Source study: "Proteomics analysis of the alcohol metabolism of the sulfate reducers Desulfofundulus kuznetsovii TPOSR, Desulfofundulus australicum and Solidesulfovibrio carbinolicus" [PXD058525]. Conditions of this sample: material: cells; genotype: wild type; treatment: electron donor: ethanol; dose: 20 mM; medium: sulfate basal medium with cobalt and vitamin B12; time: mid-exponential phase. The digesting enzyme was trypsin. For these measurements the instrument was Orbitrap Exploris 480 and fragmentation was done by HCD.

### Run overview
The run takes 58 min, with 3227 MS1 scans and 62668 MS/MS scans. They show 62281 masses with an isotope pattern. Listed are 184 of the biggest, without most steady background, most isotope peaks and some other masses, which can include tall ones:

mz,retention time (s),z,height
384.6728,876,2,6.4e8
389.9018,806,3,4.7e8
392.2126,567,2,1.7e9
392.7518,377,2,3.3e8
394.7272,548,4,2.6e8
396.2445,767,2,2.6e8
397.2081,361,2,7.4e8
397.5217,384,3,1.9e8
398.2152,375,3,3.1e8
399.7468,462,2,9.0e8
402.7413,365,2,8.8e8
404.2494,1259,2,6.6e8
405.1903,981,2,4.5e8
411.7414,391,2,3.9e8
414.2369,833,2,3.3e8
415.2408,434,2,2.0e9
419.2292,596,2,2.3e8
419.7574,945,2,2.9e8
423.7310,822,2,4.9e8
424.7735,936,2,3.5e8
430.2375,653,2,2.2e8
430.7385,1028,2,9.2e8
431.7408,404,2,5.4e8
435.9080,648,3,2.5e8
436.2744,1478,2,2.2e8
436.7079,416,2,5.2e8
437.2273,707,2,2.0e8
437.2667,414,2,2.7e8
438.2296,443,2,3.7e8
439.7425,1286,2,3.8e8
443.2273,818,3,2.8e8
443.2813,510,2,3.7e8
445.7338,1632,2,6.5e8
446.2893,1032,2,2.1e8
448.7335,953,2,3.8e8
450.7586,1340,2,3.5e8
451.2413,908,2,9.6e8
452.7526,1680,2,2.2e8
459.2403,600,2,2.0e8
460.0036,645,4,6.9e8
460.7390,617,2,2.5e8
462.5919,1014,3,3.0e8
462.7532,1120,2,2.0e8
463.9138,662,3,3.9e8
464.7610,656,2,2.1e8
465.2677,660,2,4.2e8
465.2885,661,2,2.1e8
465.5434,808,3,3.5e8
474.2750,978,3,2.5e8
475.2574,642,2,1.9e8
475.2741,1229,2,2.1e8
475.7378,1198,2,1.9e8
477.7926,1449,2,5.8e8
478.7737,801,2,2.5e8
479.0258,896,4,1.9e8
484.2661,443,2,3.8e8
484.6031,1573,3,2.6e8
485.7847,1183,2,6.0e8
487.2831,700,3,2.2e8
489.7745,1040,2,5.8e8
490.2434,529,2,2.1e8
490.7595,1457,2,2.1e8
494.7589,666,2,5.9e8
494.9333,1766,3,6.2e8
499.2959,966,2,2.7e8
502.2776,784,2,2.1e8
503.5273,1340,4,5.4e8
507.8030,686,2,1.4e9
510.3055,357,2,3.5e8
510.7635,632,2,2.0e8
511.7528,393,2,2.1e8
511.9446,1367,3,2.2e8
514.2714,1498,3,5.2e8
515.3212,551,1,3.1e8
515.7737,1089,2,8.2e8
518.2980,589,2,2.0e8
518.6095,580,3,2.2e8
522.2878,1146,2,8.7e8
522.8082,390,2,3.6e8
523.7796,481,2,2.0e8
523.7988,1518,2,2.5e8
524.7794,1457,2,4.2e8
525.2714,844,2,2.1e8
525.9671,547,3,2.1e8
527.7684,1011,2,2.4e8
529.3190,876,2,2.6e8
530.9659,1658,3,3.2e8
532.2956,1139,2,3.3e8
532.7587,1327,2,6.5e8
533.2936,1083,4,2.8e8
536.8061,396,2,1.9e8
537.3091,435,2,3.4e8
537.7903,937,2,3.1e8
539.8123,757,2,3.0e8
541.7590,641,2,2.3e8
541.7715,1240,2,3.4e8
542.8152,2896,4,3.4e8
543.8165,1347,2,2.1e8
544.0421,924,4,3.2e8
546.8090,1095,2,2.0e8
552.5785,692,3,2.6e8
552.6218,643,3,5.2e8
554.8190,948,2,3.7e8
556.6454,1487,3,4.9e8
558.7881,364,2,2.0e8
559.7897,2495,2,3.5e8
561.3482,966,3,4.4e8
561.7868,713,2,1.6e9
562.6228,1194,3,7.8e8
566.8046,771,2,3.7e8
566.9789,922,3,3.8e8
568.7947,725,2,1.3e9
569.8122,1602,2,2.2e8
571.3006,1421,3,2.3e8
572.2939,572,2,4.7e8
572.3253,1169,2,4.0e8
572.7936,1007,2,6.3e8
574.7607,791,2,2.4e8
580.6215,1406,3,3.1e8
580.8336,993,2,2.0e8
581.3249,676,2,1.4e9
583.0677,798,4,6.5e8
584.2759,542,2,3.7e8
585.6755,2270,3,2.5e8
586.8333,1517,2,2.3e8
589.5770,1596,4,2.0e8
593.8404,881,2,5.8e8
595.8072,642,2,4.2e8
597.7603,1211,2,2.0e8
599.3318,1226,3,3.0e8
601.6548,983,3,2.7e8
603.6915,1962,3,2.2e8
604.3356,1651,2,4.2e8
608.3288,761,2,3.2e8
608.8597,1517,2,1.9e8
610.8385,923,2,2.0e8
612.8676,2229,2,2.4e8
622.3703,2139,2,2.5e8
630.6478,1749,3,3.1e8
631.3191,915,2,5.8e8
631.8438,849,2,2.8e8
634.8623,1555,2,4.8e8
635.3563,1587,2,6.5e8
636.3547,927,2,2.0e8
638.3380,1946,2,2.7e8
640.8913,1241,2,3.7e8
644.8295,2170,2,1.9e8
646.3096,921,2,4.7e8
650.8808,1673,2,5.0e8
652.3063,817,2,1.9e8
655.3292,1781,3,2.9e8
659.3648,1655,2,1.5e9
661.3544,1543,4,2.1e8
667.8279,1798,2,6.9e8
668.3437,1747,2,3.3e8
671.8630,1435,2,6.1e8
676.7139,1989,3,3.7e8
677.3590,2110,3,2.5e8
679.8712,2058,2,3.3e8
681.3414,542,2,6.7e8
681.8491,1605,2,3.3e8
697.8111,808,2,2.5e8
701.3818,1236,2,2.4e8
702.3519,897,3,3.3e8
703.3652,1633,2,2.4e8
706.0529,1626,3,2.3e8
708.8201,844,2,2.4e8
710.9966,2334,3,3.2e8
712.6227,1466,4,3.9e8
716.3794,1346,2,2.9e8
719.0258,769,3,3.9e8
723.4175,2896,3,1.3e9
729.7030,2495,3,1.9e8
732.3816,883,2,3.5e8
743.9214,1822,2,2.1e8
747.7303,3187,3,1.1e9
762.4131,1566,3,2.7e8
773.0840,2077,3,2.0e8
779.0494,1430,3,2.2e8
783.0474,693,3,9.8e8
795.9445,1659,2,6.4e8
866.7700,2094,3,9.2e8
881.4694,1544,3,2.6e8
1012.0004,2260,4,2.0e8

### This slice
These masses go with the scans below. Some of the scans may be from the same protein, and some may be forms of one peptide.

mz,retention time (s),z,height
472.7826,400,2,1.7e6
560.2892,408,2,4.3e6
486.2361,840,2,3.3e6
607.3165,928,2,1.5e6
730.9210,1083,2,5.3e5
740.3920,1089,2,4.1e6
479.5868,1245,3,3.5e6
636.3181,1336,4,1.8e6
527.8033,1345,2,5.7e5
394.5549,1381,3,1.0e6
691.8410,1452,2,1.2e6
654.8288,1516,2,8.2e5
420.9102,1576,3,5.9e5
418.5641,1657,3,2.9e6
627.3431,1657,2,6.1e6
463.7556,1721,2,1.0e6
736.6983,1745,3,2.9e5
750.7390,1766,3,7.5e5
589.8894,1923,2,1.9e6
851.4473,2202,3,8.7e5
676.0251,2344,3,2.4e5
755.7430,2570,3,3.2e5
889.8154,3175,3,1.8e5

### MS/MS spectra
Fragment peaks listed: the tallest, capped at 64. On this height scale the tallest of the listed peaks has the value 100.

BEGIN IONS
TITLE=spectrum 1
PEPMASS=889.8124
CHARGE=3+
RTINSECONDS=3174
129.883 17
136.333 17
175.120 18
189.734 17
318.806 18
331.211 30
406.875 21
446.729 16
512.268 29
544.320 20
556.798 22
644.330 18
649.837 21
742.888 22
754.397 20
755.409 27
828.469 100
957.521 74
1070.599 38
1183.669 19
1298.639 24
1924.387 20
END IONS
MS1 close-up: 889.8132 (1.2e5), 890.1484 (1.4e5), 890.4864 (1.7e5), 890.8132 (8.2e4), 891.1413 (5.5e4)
Candidate sequences:
1. SHLMSVVSSLAADVSLLEGLNNVGVR [highly likely]
Source protein: ATPase (C3Y92_05965, A0A4P6HI36, Solidesulfovibrio carbinolicus)
Interpreted peaks: 175.120 y1, 331.211 y3, 512.268 b10-H2O++, 544.320 y5, 556.798 b11++, 649.837 b13++, 742.888 b15++, 754.397 b7, 828.469 y8, 957.521 y9, 1070.599 y10, 1183.669 y11, 1298.639 b13

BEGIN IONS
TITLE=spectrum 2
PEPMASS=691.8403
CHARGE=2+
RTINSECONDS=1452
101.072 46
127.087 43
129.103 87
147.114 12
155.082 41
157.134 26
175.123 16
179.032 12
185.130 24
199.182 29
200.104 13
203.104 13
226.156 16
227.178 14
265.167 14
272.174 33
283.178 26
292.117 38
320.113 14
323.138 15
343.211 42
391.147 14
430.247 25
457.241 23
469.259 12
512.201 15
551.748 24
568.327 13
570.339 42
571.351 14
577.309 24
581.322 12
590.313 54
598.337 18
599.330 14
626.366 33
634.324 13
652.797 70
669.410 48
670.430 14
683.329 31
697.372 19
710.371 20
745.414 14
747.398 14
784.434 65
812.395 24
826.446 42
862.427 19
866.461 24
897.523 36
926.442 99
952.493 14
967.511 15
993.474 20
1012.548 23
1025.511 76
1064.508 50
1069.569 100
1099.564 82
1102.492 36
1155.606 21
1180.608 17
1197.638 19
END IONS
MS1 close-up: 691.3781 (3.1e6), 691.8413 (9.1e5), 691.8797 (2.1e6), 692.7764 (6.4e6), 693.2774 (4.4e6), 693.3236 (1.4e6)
Candidate sequences:
1. DNKVNDEVFFR [almost certain]
Source protein: ATPase (C3Y92_05965, A0A4P6HI36, Solidesulfovibrio carbinolicus)
Interpreted peaks: 457.241 b4, 469.259 y3, 568.327 y4, 577.309 y9++, 634.324 y10++, 683.329 prec-NH3++, 697.372 y5, 812.395 y6, 926.442 y7, 1025.511 y8
Likely co-fragmented peptide: LAQGDLDVNIAPR (2+), giving 185.130 b2, 272.174 y2, 343.211 y3, 570.339 y5, 669.410 y6, 784.434 y7, 897.523 y8, 1012.548 y9, 1069.569 y10

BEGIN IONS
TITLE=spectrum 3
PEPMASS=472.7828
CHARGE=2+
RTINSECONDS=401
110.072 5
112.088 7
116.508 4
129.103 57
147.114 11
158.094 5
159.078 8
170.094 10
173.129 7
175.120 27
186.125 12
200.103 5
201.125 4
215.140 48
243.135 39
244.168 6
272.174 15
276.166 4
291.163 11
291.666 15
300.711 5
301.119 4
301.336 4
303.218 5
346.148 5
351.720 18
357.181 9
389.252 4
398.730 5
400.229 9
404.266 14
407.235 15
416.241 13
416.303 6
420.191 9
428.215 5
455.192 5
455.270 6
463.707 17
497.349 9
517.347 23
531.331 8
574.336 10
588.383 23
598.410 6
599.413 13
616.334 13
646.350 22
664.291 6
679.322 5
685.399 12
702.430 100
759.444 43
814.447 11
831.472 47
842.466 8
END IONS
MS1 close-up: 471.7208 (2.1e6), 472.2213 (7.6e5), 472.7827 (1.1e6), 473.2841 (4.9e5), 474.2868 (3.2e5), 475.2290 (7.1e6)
Candidate sequences:
1. IENAITRK [almost certain]
Source protein: ATPase (C3Y92_05965, A0A4P6HI36, Solidesulfovibrio carbinolicus)
Interpreted peaks: 112.088 imm(R-NH3), 129.103 y1-H2O, 147.114 y1, 215.140 a2, 243.135 b2, 303.218 y2, 351.720 y6++, 357.181 b3, 404.266 y3, 407.235 y7-H2O++, 416.241 y7++, 428.215 b4, 517.347 y4, 588.383 y5, 685.399 y6-NH3, 702.430 y6, 814.447 y7-NH3, 831.472 y7

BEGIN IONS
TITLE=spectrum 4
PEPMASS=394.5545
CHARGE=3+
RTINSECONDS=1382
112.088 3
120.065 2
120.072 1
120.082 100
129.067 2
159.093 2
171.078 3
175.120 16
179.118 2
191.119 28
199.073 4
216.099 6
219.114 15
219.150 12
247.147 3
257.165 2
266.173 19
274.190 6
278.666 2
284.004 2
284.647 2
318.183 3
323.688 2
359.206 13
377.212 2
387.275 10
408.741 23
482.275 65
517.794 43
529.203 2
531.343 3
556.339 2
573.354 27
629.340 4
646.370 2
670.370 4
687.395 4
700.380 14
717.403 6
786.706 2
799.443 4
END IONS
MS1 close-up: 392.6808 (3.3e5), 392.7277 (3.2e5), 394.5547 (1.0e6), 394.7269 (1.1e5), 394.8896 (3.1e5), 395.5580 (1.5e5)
Candidate sequences:
1. FAFVADSIRR [almost certain]
Source protein: ATPase (C3Y92_05965, A0A4P6HI36, Solidesulfovibrio carbinolicus)
Interpreted peaks: 112.088 imm(R-NH3), 120.082 imm(F), 175.120 y1, 191.119 a2, 219.114 b2, 219.150 int(FV-CO), 247.147 int(FV), 257.165 y4-H2O++, 266.173 y4++, 318.183 int(AFV), 323.688 y5++, 359.206 y6++, 408.741 y7++, 482.275 y8++, 517.794 y9++, 531.343 y4, 629.340 y5-NH3, 646.370 y5, 700.380 y6-NH3, 717.403 y6, 799.443 y7-NH3

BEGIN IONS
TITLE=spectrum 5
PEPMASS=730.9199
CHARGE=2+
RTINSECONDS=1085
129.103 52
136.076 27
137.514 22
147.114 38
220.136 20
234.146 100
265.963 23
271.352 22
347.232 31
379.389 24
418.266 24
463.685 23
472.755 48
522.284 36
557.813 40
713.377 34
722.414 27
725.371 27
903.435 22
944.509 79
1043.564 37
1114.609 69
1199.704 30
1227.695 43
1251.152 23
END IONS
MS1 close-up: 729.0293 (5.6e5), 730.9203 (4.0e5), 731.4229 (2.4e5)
Candidate sequences:
1. RGVPVTNYGVAISK [highly likely]
Source protein: [FeFe] hydrogenase H-cluster maturation GTPase HydF (hydF, A0A4P6HGB8, Solidesulfovibrio carbinolicus)
Interpreted peaks: 129.103 y1-H2O, 136.076 imm(Y), 147.114 y1, 234.146 y2, 347.232 y3, 418.266 y4, 472.755 b9++, 522.284 b10++, 557.813 b11++, 722.414 prec-NH3++, 944.509 b9, 1043.564 b10, 1114.609 b11, 1199.704 a12, 1227.695 b12

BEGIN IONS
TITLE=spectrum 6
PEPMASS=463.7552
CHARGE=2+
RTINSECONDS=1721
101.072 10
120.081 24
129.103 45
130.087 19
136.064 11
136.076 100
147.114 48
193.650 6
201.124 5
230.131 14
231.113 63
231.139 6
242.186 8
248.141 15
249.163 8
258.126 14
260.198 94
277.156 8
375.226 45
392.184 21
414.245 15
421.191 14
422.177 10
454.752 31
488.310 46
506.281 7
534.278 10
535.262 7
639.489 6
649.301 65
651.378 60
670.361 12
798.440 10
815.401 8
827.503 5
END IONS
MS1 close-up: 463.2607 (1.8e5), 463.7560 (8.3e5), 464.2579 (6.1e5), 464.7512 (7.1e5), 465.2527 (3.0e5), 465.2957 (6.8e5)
Candidate sequences:
1. QFYLDLK [almost certain]
Source protein: ATPase (C3Y92_05965, A0A4P6HI36, Solidesulfovibrio carbinolicus)
Interpreted peaks: 101.072 a1, 120.081 imm(F), 129.103 y1-H2O, 130.087 y1-NH3, 136.076 imm(Y), 147.114 y1, 242.186 y2-H2O, 248.141 a2, 249.163 int(YL-CO), 258.126 b2-H2O, 260.198 y2, 277.156 int(YL), 375.226 y3, 392.184 int(YLD), 421.191 b3-H2O, 422.177 b3-NH3, 454.752 prec-H2O++, 488.310 y4, 534.278 b4-H2O, 535.262 b4-NH3, 649.301 b5-H2O, 651.378 y5, 798.440 y6

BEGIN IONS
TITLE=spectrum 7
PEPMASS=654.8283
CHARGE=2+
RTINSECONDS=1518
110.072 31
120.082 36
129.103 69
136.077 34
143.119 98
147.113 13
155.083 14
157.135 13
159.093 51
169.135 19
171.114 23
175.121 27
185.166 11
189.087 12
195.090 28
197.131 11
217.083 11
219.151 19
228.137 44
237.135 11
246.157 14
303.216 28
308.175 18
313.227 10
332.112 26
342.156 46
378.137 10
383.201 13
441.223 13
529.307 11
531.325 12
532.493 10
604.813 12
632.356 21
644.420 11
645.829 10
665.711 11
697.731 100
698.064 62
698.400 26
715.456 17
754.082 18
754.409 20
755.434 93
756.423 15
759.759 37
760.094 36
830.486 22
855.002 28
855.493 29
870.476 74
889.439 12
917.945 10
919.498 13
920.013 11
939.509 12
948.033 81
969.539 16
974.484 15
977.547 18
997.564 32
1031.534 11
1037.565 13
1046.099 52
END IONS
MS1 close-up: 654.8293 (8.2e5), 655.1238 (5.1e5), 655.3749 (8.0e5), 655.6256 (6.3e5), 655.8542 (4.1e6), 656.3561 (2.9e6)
Candidate sequences:
1. TDDFDALIDKR [highly likely]
Source protein: ATPase (C3Y92_05965, A0A4P6HI36, Solidesulfovibrio carbinolicus)
Interpreted peaks: 120.082 imm(F), 175.121 y1, 189.087 a2, 217.083 b2, 303.216 y2, 332.112 b3, 531.325 y4, 644.420 y5, 645.829 prec-H2O++, 715.456 y6, 830.486 y7, 977.547 y8

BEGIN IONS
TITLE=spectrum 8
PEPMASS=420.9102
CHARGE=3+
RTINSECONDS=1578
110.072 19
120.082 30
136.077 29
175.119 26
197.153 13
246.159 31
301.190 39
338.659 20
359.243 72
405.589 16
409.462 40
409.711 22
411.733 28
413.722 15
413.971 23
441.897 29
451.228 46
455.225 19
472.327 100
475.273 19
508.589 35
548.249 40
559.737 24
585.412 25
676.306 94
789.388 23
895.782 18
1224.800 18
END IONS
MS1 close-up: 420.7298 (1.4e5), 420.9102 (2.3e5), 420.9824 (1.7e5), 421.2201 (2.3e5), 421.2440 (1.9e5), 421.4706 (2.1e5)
Candidate sequences:
1. DRFEQILIAR [almost certain]
Source protein: ATPase (C3Y92_05965, A0A4P6HI36, Solidesulfovibrio carbinolicus)
Interpreted peaks: 120.082 imm(F), 175.119 y1, 246.159 y2, 338.659 b5++, 359.243 y3, 472.327 y4, 548.249 b4, 585.412 y5, 676.306 b5, 789.388 b6

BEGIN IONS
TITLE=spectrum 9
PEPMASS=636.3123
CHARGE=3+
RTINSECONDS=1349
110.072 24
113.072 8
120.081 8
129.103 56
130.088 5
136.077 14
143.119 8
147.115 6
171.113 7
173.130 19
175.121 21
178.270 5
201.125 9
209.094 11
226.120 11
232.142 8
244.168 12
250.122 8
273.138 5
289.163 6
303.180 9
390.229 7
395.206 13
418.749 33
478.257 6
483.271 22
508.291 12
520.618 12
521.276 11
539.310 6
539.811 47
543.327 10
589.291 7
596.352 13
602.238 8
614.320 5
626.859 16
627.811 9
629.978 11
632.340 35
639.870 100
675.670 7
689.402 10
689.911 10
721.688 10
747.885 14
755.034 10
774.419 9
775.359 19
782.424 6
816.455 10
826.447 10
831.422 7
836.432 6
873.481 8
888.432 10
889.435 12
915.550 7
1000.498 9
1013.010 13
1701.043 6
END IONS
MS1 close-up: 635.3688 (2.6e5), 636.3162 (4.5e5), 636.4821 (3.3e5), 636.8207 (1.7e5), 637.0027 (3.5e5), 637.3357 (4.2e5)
Candidate sequences: unknown

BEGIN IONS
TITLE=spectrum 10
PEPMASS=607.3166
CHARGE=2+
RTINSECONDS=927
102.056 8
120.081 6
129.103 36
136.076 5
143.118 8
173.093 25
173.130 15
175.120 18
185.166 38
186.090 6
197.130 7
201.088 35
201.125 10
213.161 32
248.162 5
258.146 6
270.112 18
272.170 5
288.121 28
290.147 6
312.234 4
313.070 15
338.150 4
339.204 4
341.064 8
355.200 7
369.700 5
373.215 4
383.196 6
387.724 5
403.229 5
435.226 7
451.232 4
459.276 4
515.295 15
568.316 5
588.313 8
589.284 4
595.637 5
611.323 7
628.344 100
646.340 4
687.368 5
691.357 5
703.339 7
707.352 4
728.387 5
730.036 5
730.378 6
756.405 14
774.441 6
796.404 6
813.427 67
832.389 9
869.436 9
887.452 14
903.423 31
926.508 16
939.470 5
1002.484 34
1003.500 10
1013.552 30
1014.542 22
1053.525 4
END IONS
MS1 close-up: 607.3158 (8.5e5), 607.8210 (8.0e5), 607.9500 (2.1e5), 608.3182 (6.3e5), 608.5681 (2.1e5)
Candidate sequences:
1. AESLGQPQLDR [almost certain]
Source protein: ATPase (C3Y92_05965, A0A4P6HI36, Solidesulfovibrio carbinolicus)
Interpreted peaks: 102.056 imm(E), 173.093 a2, 173.130 int(SL-CO), 175.120 y1, 186.090 int(GQ), 201.088 b2, 201.125 int(SL), 258.146 int(SLG), 270.112 b3-H2O, 288.121 b3, 290.147 y2, 339.204 int(PQL), 369.700 y6-H2O++, 383.196 b4-H2O, 403.229 y3, 611.323 y5-NH3, 628.344 y5, 756.405 y6, 796.404 y7-NH3, 813.427 y7, 926.508 y8, 1013.552 y9

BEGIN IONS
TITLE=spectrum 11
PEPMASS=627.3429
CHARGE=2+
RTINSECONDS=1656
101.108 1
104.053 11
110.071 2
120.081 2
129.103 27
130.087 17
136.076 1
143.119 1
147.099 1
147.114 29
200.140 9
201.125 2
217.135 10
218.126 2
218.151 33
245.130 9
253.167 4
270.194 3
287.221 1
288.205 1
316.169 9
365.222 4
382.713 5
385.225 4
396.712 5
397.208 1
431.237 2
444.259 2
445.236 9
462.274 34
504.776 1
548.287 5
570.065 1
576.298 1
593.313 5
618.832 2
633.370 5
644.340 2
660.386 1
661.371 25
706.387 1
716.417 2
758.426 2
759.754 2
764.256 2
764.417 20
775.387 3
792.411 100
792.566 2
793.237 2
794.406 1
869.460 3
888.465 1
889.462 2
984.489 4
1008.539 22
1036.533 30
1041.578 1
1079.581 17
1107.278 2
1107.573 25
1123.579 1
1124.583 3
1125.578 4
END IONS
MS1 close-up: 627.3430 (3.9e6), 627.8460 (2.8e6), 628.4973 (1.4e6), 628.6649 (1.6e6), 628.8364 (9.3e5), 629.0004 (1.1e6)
Candidate sequences:
1. IRDYLMPFAK [almost certain]
Source protein: ATPase (C3Y92_05965, A0A4P6HI36, Solidesulfovibrio carbinolicus)
Interpreted peaks: 101.108 imm(K), 104.053 imm(M), 120.081 imm(F), 129.103 y1-H2O, 130.087 y1-NH3, 136.076 imm(Y), 147.114 y1, 200.140 y2-H2O, 201.125 y2-NH3, 217.135 int(PF-CO), 218.151 y2, 245.130 int(PF), 253.167 b2-NH3, 270.194 b2, 316.169 int(PFA), 365.222 y3, 385.225 b3, 396.712 b6++, 444.259 y4-H2O, 445.236 b7++, 462.274 y4, 548.287 b4, 593.313 y5, 618.832 prec-NH3++, 644.340 b5-NH3, 661.371 b5, 764.417 a6, 775.387 b6-NH3, 792.411 b6, 869.460 y7, 889.462 b7, 984.489 y8, 1008.539 a8, 1036.533 b8, 1079.581 a9, 1107.573 b9, 1123.579 y9-NH3

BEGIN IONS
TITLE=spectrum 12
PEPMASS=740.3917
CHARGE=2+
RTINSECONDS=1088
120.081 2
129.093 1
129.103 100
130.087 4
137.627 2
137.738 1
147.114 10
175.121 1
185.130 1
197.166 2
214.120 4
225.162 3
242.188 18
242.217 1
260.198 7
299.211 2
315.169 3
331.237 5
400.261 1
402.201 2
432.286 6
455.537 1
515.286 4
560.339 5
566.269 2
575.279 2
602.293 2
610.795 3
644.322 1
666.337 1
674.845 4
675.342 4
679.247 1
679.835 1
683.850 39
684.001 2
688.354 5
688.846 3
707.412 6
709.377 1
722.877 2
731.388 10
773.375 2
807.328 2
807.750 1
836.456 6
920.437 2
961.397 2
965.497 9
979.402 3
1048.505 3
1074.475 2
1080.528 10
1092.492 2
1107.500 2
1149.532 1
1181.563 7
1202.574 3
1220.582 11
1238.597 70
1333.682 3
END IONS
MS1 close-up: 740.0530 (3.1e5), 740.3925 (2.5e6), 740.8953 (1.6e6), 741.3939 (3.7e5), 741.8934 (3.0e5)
Candidate sequences:
1. LKGTDEEFQTALK [almost certain]
Source protein: ATPase (C3Y92_05965, A0A4P6HI36, Solidesulfovibrio carbinolicus)
Interpreted peaks: 120.081 imm(F), 129.103 y1-H2O, 130.087 y1-NH3, 147.114 y1, 185.130 int(AL), 225.162 b2-NH3, 242.188 b2, 260.198 y2, 299.211 b3, 331.237 y3, 400.261 b4, 402.201 int(KGTD), 432.286 y4, 515.286 b5, 560.339 y5, 566.269 b10-H2O++, 575.279 b10++, 602.293 b11-NH3++, 610.795 b11++, 644.322 b6, 674.845 y12-H2O++, 675.342 y12-NH3++, 683.850 y12++, 707.412 y6, 731.388 prec-H2O++, 773.375 b7, 836.456 y7, 920.437 b8, 965.497 y8, 1048.505 b9, 1080.528 y9, 1149.532 b10, 1181.563 y10, 1202.574 b11-H2O, 1220.582 b11, 1238.597 y11, 1333.682 b12

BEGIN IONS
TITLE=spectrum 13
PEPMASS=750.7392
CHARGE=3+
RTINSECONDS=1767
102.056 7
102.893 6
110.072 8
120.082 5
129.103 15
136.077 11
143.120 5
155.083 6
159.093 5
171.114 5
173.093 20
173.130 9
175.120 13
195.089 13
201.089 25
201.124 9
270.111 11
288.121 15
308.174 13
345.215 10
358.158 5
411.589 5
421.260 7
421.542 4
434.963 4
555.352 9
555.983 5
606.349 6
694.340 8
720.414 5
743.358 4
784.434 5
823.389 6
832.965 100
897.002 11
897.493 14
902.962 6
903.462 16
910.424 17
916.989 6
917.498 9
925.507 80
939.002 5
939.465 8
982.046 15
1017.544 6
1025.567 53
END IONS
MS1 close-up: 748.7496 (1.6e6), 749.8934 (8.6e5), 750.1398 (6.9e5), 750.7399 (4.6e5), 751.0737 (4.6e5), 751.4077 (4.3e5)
Relative to scan 10, this peptide measures about 1036.58 Da heavier. Recurring here: that scan's b2, b3 and y1.
Candidate sequences:
1. AESLGQPQLDRIYYEALKR [almost certain]
Source protein: ATPase (C3Y92_05965, A0A4P6HI36, Solidesulfovibrio carbinolicus)
Interpreted peaks: 102.056 imm(E), 136.077 imm(Y), 143.120 int(LG-CO), 171.114 int(LG), 173.093 a2, 173.130 int(SL-CO), 175.120 y1, 201.089 b2, 201.124 int(SL), 270.111 b3-H2O, 288.121 b3, 606.349 y9++, 720.414 y11++, 784.434 y12++, 832.965 y13++, 897.002 y14++, 916.989 y15-NH3++, 917.498 y15-NH3++ isotope, 925.507 y15++, 982.046 y16++, 1025.567 y17++

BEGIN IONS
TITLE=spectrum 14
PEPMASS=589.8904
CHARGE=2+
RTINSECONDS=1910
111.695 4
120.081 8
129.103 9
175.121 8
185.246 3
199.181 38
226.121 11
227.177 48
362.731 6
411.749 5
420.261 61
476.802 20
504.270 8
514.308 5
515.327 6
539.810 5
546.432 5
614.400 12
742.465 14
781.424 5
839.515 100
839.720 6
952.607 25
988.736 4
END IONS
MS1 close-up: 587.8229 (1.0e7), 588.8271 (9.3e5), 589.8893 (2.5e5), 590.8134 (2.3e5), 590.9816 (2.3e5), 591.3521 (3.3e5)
Candidate sequences:
1. LILPQVQVLR [almost certain]
Source protein: [FeFe] hydrogenase H-cluster maturation GTPase HydF (hydF, A0A4P6HGB8, Solidesulfovibrio carbinolicus)
Interpreted peaks: 175.121 y1, 199.181 a2, 226.121 int(PQ), 227.177 b2, 411.749 y7-NH3++, 420.261 y7++, 476.802 y8++, 515.327 y4, 614.400 y5, 742.465 y6, 839.515 y7, 952.607 y8

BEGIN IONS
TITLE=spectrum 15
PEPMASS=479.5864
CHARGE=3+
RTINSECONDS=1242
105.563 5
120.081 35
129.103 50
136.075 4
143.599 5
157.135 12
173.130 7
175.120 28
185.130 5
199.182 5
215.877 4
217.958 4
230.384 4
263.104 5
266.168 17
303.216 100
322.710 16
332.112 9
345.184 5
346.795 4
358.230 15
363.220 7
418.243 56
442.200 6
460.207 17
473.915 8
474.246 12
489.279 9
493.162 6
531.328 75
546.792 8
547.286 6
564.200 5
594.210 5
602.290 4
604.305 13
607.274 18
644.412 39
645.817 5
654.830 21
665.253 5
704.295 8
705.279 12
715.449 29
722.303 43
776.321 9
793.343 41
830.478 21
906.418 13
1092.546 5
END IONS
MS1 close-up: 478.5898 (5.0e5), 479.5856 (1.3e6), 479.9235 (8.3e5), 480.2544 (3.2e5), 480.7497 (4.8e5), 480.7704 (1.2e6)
Compared with scan 7, the neutral mass is about 128.10 Da heavier. Recurring here: that scan's y1, y2, y4, y5, y6 and y7. Shifted by that mass: scan 7's b3 to 460.207 (b4 here).
Candidate sequences:
1. KTDDFDALIDKR [almost certain]
Source protein: ATPase (C3Y92_05965, A0A4P6HI36, Solidesulfovibrio carbinolicus)
Interpreted peaks: 120.081 imm(F), 143.599 y2-NH3++, 157.135 int(AL-CO), 175.120 y1, 185.130 int(AL), 263.104 int(DF), 266.168 y4++, 303.216 y2, 322.710 y5++, 332.112 int(TDD), 358.230 y6++, 418.243 y3, 442.200 b4-H2O, 460.207 b4, 473.915 prec-NH3+++, 474.246 prec-NH3+++ isotope, 489.279 y8++, 493.162 int(DDFD), 531.328 y4, 546.792 y9++, 604.305 y10++, 607.274 b5, 644.412 y5, 654.830 y11++, 704.295 b6-H2O, 705.279 b6-NH3, 715.449 y6, 722.303 b6, 776.321 b7-NH3, 793.343 b7, 830.478 y7, 906.418 b8

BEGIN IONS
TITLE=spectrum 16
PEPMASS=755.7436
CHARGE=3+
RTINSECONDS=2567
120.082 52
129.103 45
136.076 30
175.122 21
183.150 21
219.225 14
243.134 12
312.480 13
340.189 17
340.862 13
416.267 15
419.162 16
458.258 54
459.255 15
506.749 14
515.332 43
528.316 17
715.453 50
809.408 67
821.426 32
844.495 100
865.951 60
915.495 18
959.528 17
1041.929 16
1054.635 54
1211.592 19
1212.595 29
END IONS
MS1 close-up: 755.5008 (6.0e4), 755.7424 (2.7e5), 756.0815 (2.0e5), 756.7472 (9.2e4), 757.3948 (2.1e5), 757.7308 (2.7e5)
Candidate sequences:
1. MKYGDLIQFDPIETVVQLR [highly likely]
Source protein: ATPase (C3Y92_05965, A0A4P6HI36, Solidesulfovibrio carbinolicus)
Interpreted peaks: 120.082 imm(F), 136.076 imm(Y), 175.122 y1, 243.134 int(IE), 340.189 int(PIE), 416.267 y3, 515.332 y4, 715.453 y6, 821.426 b7, 844.495 y7, 1054.635 y9, 1211.592 b10

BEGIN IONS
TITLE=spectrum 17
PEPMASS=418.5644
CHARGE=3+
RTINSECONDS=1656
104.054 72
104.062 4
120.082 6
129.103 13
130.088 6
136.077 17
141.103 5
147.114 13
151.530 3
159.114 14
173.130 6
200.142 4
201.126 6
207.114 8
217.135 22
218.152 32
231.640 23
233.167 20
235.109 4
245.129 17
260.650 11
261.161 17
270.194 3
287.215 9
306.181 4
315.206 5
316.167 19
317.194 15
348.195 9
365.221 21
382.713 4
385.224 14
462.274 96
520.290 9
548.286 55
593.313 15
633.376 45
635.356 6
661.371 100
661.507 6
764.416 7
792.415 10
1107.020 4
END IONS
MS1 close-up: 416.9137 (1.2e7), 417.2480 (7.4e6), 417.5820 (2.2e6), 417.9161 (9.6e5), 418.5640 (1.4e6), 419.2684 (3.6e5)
The same neutral mass as scan 11, at another charge and at about the same time. Recurring here: scan 11's b4, b5, b6, y1, y2, y3, y4 and y5.
Candidate sequences:
1. IRDYLMPFAK [almost certain]
Source protein: ATPase (C3Y92_05965, A0A4P6HI36, Solidesulfovibrio carbinolicus)
Interpreted peaks: 104.054 imm(M), 120.082 imm(F), 129.103 y1-H2O, 130.088 y1-NH3, 136.077 imm(Y), 147.114 y1, 200.142 y2-H2O, 201.126 y2-NH3, 217.135 int(PF-CO), 218.152 y2, 231.640 y4++, 245.129 int(PF), 270.194 b2, 316.167 int(PFA), 348.195 y3-NH3, 365.221 y3, 385.224 b3, 462.274 y4, 520.290 a4, 548.286 b4, 593.313 y5, 633.376 a5, 661.371 b5, 764.416 a6, 792.415 b6

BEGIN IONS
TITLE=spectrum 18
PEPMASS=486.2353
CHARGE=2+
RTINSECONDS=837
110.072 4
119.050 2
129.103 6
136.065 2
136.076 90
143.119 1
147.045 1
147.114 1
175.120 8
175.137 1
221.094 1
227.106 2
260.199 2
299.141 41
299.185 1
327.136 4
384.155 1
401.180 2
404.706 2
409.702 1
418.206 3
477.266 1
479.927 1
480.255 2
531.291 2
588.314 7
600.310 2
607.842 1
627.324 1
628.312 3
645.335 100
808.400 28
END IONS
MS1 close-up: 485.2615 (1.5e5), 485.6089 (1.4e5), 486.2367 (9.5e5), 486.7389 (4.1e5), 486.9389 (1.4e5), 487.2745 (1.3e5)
Candidate sequences:
1. YYGGLNER [almost certain]
Source protein: ATPase (C3Y92_05965, A0A4P6HI36, Solidesulfovibrio carbinolicus)
Interpreted peaks: 136.076 imm(Y), 175.120 y1, 221.094 int(YG), 299.141 a2, 327.136 b2, 384.155 b3, 401.180 y3-NH3, 404.706 y7++, 418.206 y3, 531.291 y4, 588.314 y5, 627.324 y6-H2O, 628.312 y6-NH3, 645.335 y6, 808.400 y7

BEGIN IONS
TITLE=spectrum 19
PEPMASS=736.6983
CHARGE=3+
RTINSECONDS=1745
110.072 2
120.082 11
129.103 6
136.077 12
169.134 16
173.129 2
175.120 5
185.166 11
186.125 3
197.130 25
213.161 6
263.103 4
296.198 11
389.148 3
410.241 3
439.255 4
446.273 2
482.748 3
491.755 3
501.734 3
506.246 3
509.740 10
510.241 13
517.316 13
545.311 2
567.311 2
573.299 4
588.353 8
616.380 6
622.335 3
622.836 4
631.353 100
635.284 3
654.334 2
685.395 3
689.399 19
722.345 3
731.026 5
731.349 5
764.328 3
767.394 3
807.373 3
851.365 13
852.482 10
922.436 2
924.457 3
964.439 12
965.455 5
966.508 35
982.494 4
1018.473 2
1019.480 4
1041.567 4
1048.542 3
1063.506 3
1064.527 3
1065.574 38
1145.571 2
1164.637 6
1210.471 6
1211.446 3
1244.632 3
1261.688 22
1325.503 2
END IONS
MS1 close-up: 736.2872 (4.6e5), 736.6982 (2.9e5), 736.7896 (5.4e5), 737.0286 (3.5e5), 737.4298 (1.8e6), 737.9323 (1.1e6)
Candidate sequences:
1. SSAAHTLVNTYVISEEMAER [highly likely]
Source protein: ATPase (C3Y92_05965, A0A4P6HI36, Solidesulfovibrio carbinolicus)
Interpreted peaks: 110.072 imm(H), 136.077 imm(Y), 175.120 y1, 482.748 b10-H2O++, 491.755 b10++, 506.246 y4, 635.284 y5, 731.026 prec-NH3+++, 764.328 y6, 767.394 b8, 851.365 y7, 964.439 y8, 965.455 b10-NH3, 982.494 b10, 1063.506 y9, 1145.571 b11, 1244.632 b12
Likely co-fragmented peptide: LVPVVNYTAGALTR (2+), giving 213.161 b2, 588.353 y6, 689.399 y7, 966.508 y9, 1065.574 y10, 1164.637 y11, 1261.688 y12

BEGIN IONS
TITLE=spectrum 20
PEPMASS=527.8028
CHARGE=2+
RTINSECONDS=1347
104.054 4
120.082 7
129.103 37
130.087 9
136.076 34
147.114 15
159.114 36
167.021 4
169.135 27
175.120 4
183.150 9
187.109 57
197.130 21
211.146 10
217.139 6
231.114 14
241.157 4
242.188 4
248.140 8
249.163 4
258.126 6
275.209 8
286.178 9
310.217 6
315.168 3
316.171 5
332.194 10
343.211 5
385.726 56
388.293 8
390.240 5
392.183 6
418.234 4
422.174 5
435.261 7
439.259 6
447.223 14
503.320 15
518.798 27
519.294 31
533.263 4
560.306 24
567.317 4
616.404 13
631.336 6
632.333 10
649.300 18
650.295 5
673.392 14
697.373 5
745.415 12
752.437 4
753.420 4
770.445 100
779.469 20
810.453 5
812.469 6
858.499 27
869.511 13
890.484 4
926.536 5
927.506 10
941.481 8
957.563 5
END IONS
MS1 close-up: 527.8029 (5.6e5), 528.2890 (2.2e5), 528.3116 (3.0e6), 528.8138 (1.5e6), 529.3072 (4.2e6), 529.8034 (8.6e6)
Compared with scan 6, this peptide measures about 128.10 Da heavier. Recurring here: scan 6's y1. Moved by the same mass: that scan's y2 to 388.293 (y3 here), y3 to 503.320 (y4 here), y4 to 616.404 (y5 here), y5 to 779.469 (y6 here), y6 to 926.536 (y7 here).
Candidate sequences:
1. QFYLDLKK [almost certain]
Source protein: ATPase (C3Y92_05965, A0A4P6HI36, Solidesulfovibrio carbinolicus)
Interpreted peaks: 120.082 imm(F), 129.103 y1-H2O, 130.087 y1-NH3, 136.076 imm(Y), 147.114 y1, 248.140 a2, 258.126 b2-H2O, 275.209 y2, 388.293 y3, 390.240 y6++, 392.183 int(YLD), 422.174 b3-NH3, 503.320 y4, 518.798 prec-H2O++, 519.294 prec-NH3++, 616.404 y5, 649.300 b5-H2O, 779.469 y6, 890.484 b7-H2O, 926.536 y7
Likely co-fragmented peptide: SVVPLIDQGK (2+), giving 187.109 b2, 286.178 b3, 332.194 y3, 447.223 y4, 560.306 y5, 673.392 y6, 770.445 y7, 869.511 y8

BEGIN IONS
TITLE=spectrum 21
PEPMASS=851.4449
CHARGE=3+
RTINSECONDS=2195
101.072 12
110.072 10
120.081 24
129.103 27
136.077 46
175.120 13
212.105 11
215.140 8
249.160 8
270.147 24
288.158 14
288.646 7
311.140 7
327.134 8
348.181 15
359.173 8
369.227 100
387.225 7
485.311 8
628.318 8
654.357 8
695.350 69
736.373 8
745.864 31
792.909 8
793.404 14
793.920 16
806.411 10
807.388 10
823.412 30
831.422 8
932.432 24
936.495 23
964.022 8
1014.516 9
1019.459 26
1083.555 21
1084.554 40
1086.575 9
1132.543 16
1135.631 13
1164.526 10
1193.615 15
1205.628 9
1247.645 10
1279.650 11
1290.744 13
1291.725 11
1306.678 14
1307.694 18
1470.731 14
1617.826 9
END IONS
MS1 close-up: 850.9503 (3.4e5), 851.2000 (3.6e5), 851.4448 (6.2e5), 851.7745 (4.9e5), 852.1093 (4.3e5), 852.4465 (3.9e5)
Candidate sequences:
1. STVVPQRDFYLYFIQPNDPPR [almost certain]
Source protein: ATPase (C3Y92_05965, A0A4P6HI36, Solidesulfovibrio carbinolicus)
Interpreted peaks: 101.072 imm(Q), 120.081 imm(F), 136.077 imm(Y), 175.120 y1, 212.105 int(PN), 270.147 b3-H2O, 288.158 b3, 311.140 int(FY), 327.134 int(PND), 348.181 y6++, 369.227 y3, 387.225 b4, 695.350 y6, 807.388 int(PQRDFY), 823.412 y7, 936.495 y8, 1083.555 y9, 1132.543 b19-NH3++, 1193.615 b10, 1306.678 b11

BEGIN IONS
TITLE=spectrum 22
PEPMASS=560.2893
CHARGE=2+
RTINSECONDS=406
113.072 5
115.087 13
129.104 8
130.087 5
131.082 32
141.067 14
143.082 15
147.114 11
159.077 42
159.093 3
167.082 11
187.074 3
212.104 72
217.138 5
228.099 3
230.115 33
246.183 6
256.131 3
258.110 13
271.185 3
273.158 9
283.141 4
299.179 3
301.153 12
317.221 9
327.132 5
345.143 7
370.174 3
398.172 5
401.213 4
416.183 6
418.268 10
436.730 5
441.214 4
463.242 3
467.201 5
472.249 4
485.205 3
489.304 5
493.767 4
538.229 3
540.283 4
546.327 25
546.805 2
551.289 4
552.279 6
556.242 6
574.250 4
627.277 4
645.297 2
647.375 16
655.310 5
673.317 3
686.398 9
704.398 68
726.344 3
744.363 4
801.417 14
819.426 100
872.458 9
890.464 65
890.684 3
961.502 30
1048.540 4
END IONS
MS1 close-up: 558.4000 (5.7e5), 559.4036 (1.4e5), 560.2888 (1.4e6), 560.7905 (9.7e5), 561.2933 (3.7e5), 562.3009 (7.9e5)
Candidate sequences:
1. ASAADGTGATAVK [almost certain]
Source protein: [FeFe] hydrogenase H-cluster maturation GTPase HydF (hydF, A0A4P6HGB8, Solidesulfovibrio carbinolicus)
Interpreted peaks: 115.087 int(AA-CO), 129.104 y1-H2O, 130.087 y1-NH3, 131.082 a2, 141.067 b2-H2O, 143.082 int(AA), 147.114 y1, 159.077 b2, 187.074 int(AD), 212.104 b3-H2O, 230.115 b3, 246.183 y2, 258.110 int(AAD), 273.158 a4, 283.141 b4-H2O, 301.153 b4, 317.221 y3, 345.143 int(SAAD), 398.172 b5-H2O, 401.213 y9-H2O++, 416.183 b5, 418.268 y4, 436.730 y10-H2O++, 472.249 y11-H2O++, 489.304 y5, 546.327 y6, 551.289 prec-H2O++, 556.242 b7-H2O, 574.250 b7, 647.375 y7, 704.398 y8, 801.417 y9-H2O, 819.426 y9, 872.458 y10-H2O, 890.464 y10, 961.502 y11, 1048.540 y12

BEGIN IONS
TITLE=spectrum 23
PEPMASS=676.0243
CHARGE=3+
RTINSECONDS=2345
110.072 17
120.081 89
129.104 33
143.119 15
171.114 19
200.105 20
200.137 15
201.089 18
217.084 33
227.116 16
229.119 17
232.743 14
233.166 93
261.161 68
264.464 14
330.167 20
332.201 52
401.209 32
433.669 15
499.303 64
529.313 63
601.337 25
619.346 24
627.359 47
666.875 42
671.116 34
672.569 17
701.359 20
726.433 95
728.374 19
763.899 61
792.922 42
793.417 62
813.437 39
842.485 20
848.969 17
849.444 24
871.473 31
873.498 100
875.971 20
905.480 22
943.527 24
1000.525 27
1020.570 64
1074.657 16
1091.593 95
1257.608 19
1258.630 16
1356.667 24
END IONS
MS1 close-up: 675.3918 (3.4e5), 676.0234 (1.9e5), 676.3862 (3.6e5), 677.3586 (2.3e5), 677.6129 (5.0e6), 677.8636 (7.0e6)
Candidate sequences:
1. TDIAVAVVDAAEGLGDPERK [almost certain]
Source protein: [FeFe] hydrogenase H-cluster maturation GTPase HydF (hydF, A0A4P6HGB8, Solidesulfovibrio carbinolicus)
Interpreted peaks: 129.104 y1-H2O, 217.084 b2, 330.167 b3, 401.209 b4, 529.313 y4, 701.359 y6, 728.374 y14++, 763.899 y15++, 813.437 y16++, 848.969 y17++, 871.473 y8, 905.480 y18++, 1000.525 y9, 1257.608 y12, 1356.667 y13

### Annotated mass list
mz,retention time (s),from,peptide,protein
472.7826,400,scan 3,IENAITRK,ATPase (A0A4P6HI36)
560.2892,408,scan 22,ASAADGTGATAVK,hydF
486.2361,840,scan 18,YYGGLNER,ATPase (A0A4P6HI36)
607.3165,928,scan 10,AESLGQPQLDR,ATPase (A0A4P6HI36)
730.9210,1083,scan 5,RGVPVTNYGVAISK,hydF
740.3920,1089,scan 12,LKGTDEEFQTALK,ATPase (A0A4P6HI36)
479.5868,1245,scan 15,KTDDFDALIDKR,ATPase (A0A4P6HI36)
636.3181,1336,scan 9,unknown,-
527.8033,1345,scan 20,QFYLDLKK,ATPase (A0A4P6HI36)
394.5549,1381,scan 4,FAFVADSIRR,ATPase (A0A4P6HI36)
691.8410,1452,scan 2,DNKVNDEVFFR,ATPase (A0A4P6HI36)
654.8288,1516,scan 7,TDDFDALIDKR,ATPase (A0A4P6HI36)
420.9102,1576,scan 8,DRFEQILIAR,ATPase (A0A4P6HI36)
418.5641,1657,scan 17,IRDYLMPFAK,ATPase (A0A4P6HI36)
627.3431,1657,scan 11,IRDYLMPFAK,ATPase (A0A4P6HI36)
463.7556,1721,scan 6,QFYLDLK,ATPase (A0A4P6HI36)
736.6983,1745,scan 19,SSAAHTLVNTYVISEEMAER,ATPase (A0A4P6HI36)
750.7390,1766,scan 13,AESLGQPQLDRIYYEALKR,ATPase (A0A4P6HI36)
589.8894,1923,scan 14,LILPQVQVLR,hydF
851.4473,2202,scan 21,STVVPQRDFYLYFIQPNDPPR,ATPase (A0A4P6HI36)
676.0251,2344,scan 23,TDIAVAVVDAAEGLGDPERK,hydF
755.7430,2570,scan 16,MKYGDLIQFDPIETVVQLR,ATPase (A0A4P6HI36)
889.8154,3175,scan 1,SHLMSVVSSLAADVSLLEGLNNVGVR,ATPase (A0A4P6HI36)

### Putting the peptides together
- Scans 1, 2, 3, 4, 6, 7, 8, 10, 11, 12, 13, 15, 16, 17, 18, 19, 20 and 21: 17 peptides of ATPase (C3Y92_05965, A0A4P6HI36, Solidesulfovibrio carbinolicus). These scans cover residues 1-19, 24-43, 74-99, 227-236, 239-248, 270-287, 375-382, 467-504, 546-566 and 569-592 of its 1243 residues.
- Scans 5, 14, 22 and 23: 4 peptides of [FeFe] hydrogenase H-cluster maturation GTPase HydF (hydF, A0A4P6HGB8, Solidesulfovibrio carbinolicus). These scans cover residues 94-113, 155-167, 210-219 and 378-391 of its 405 residues.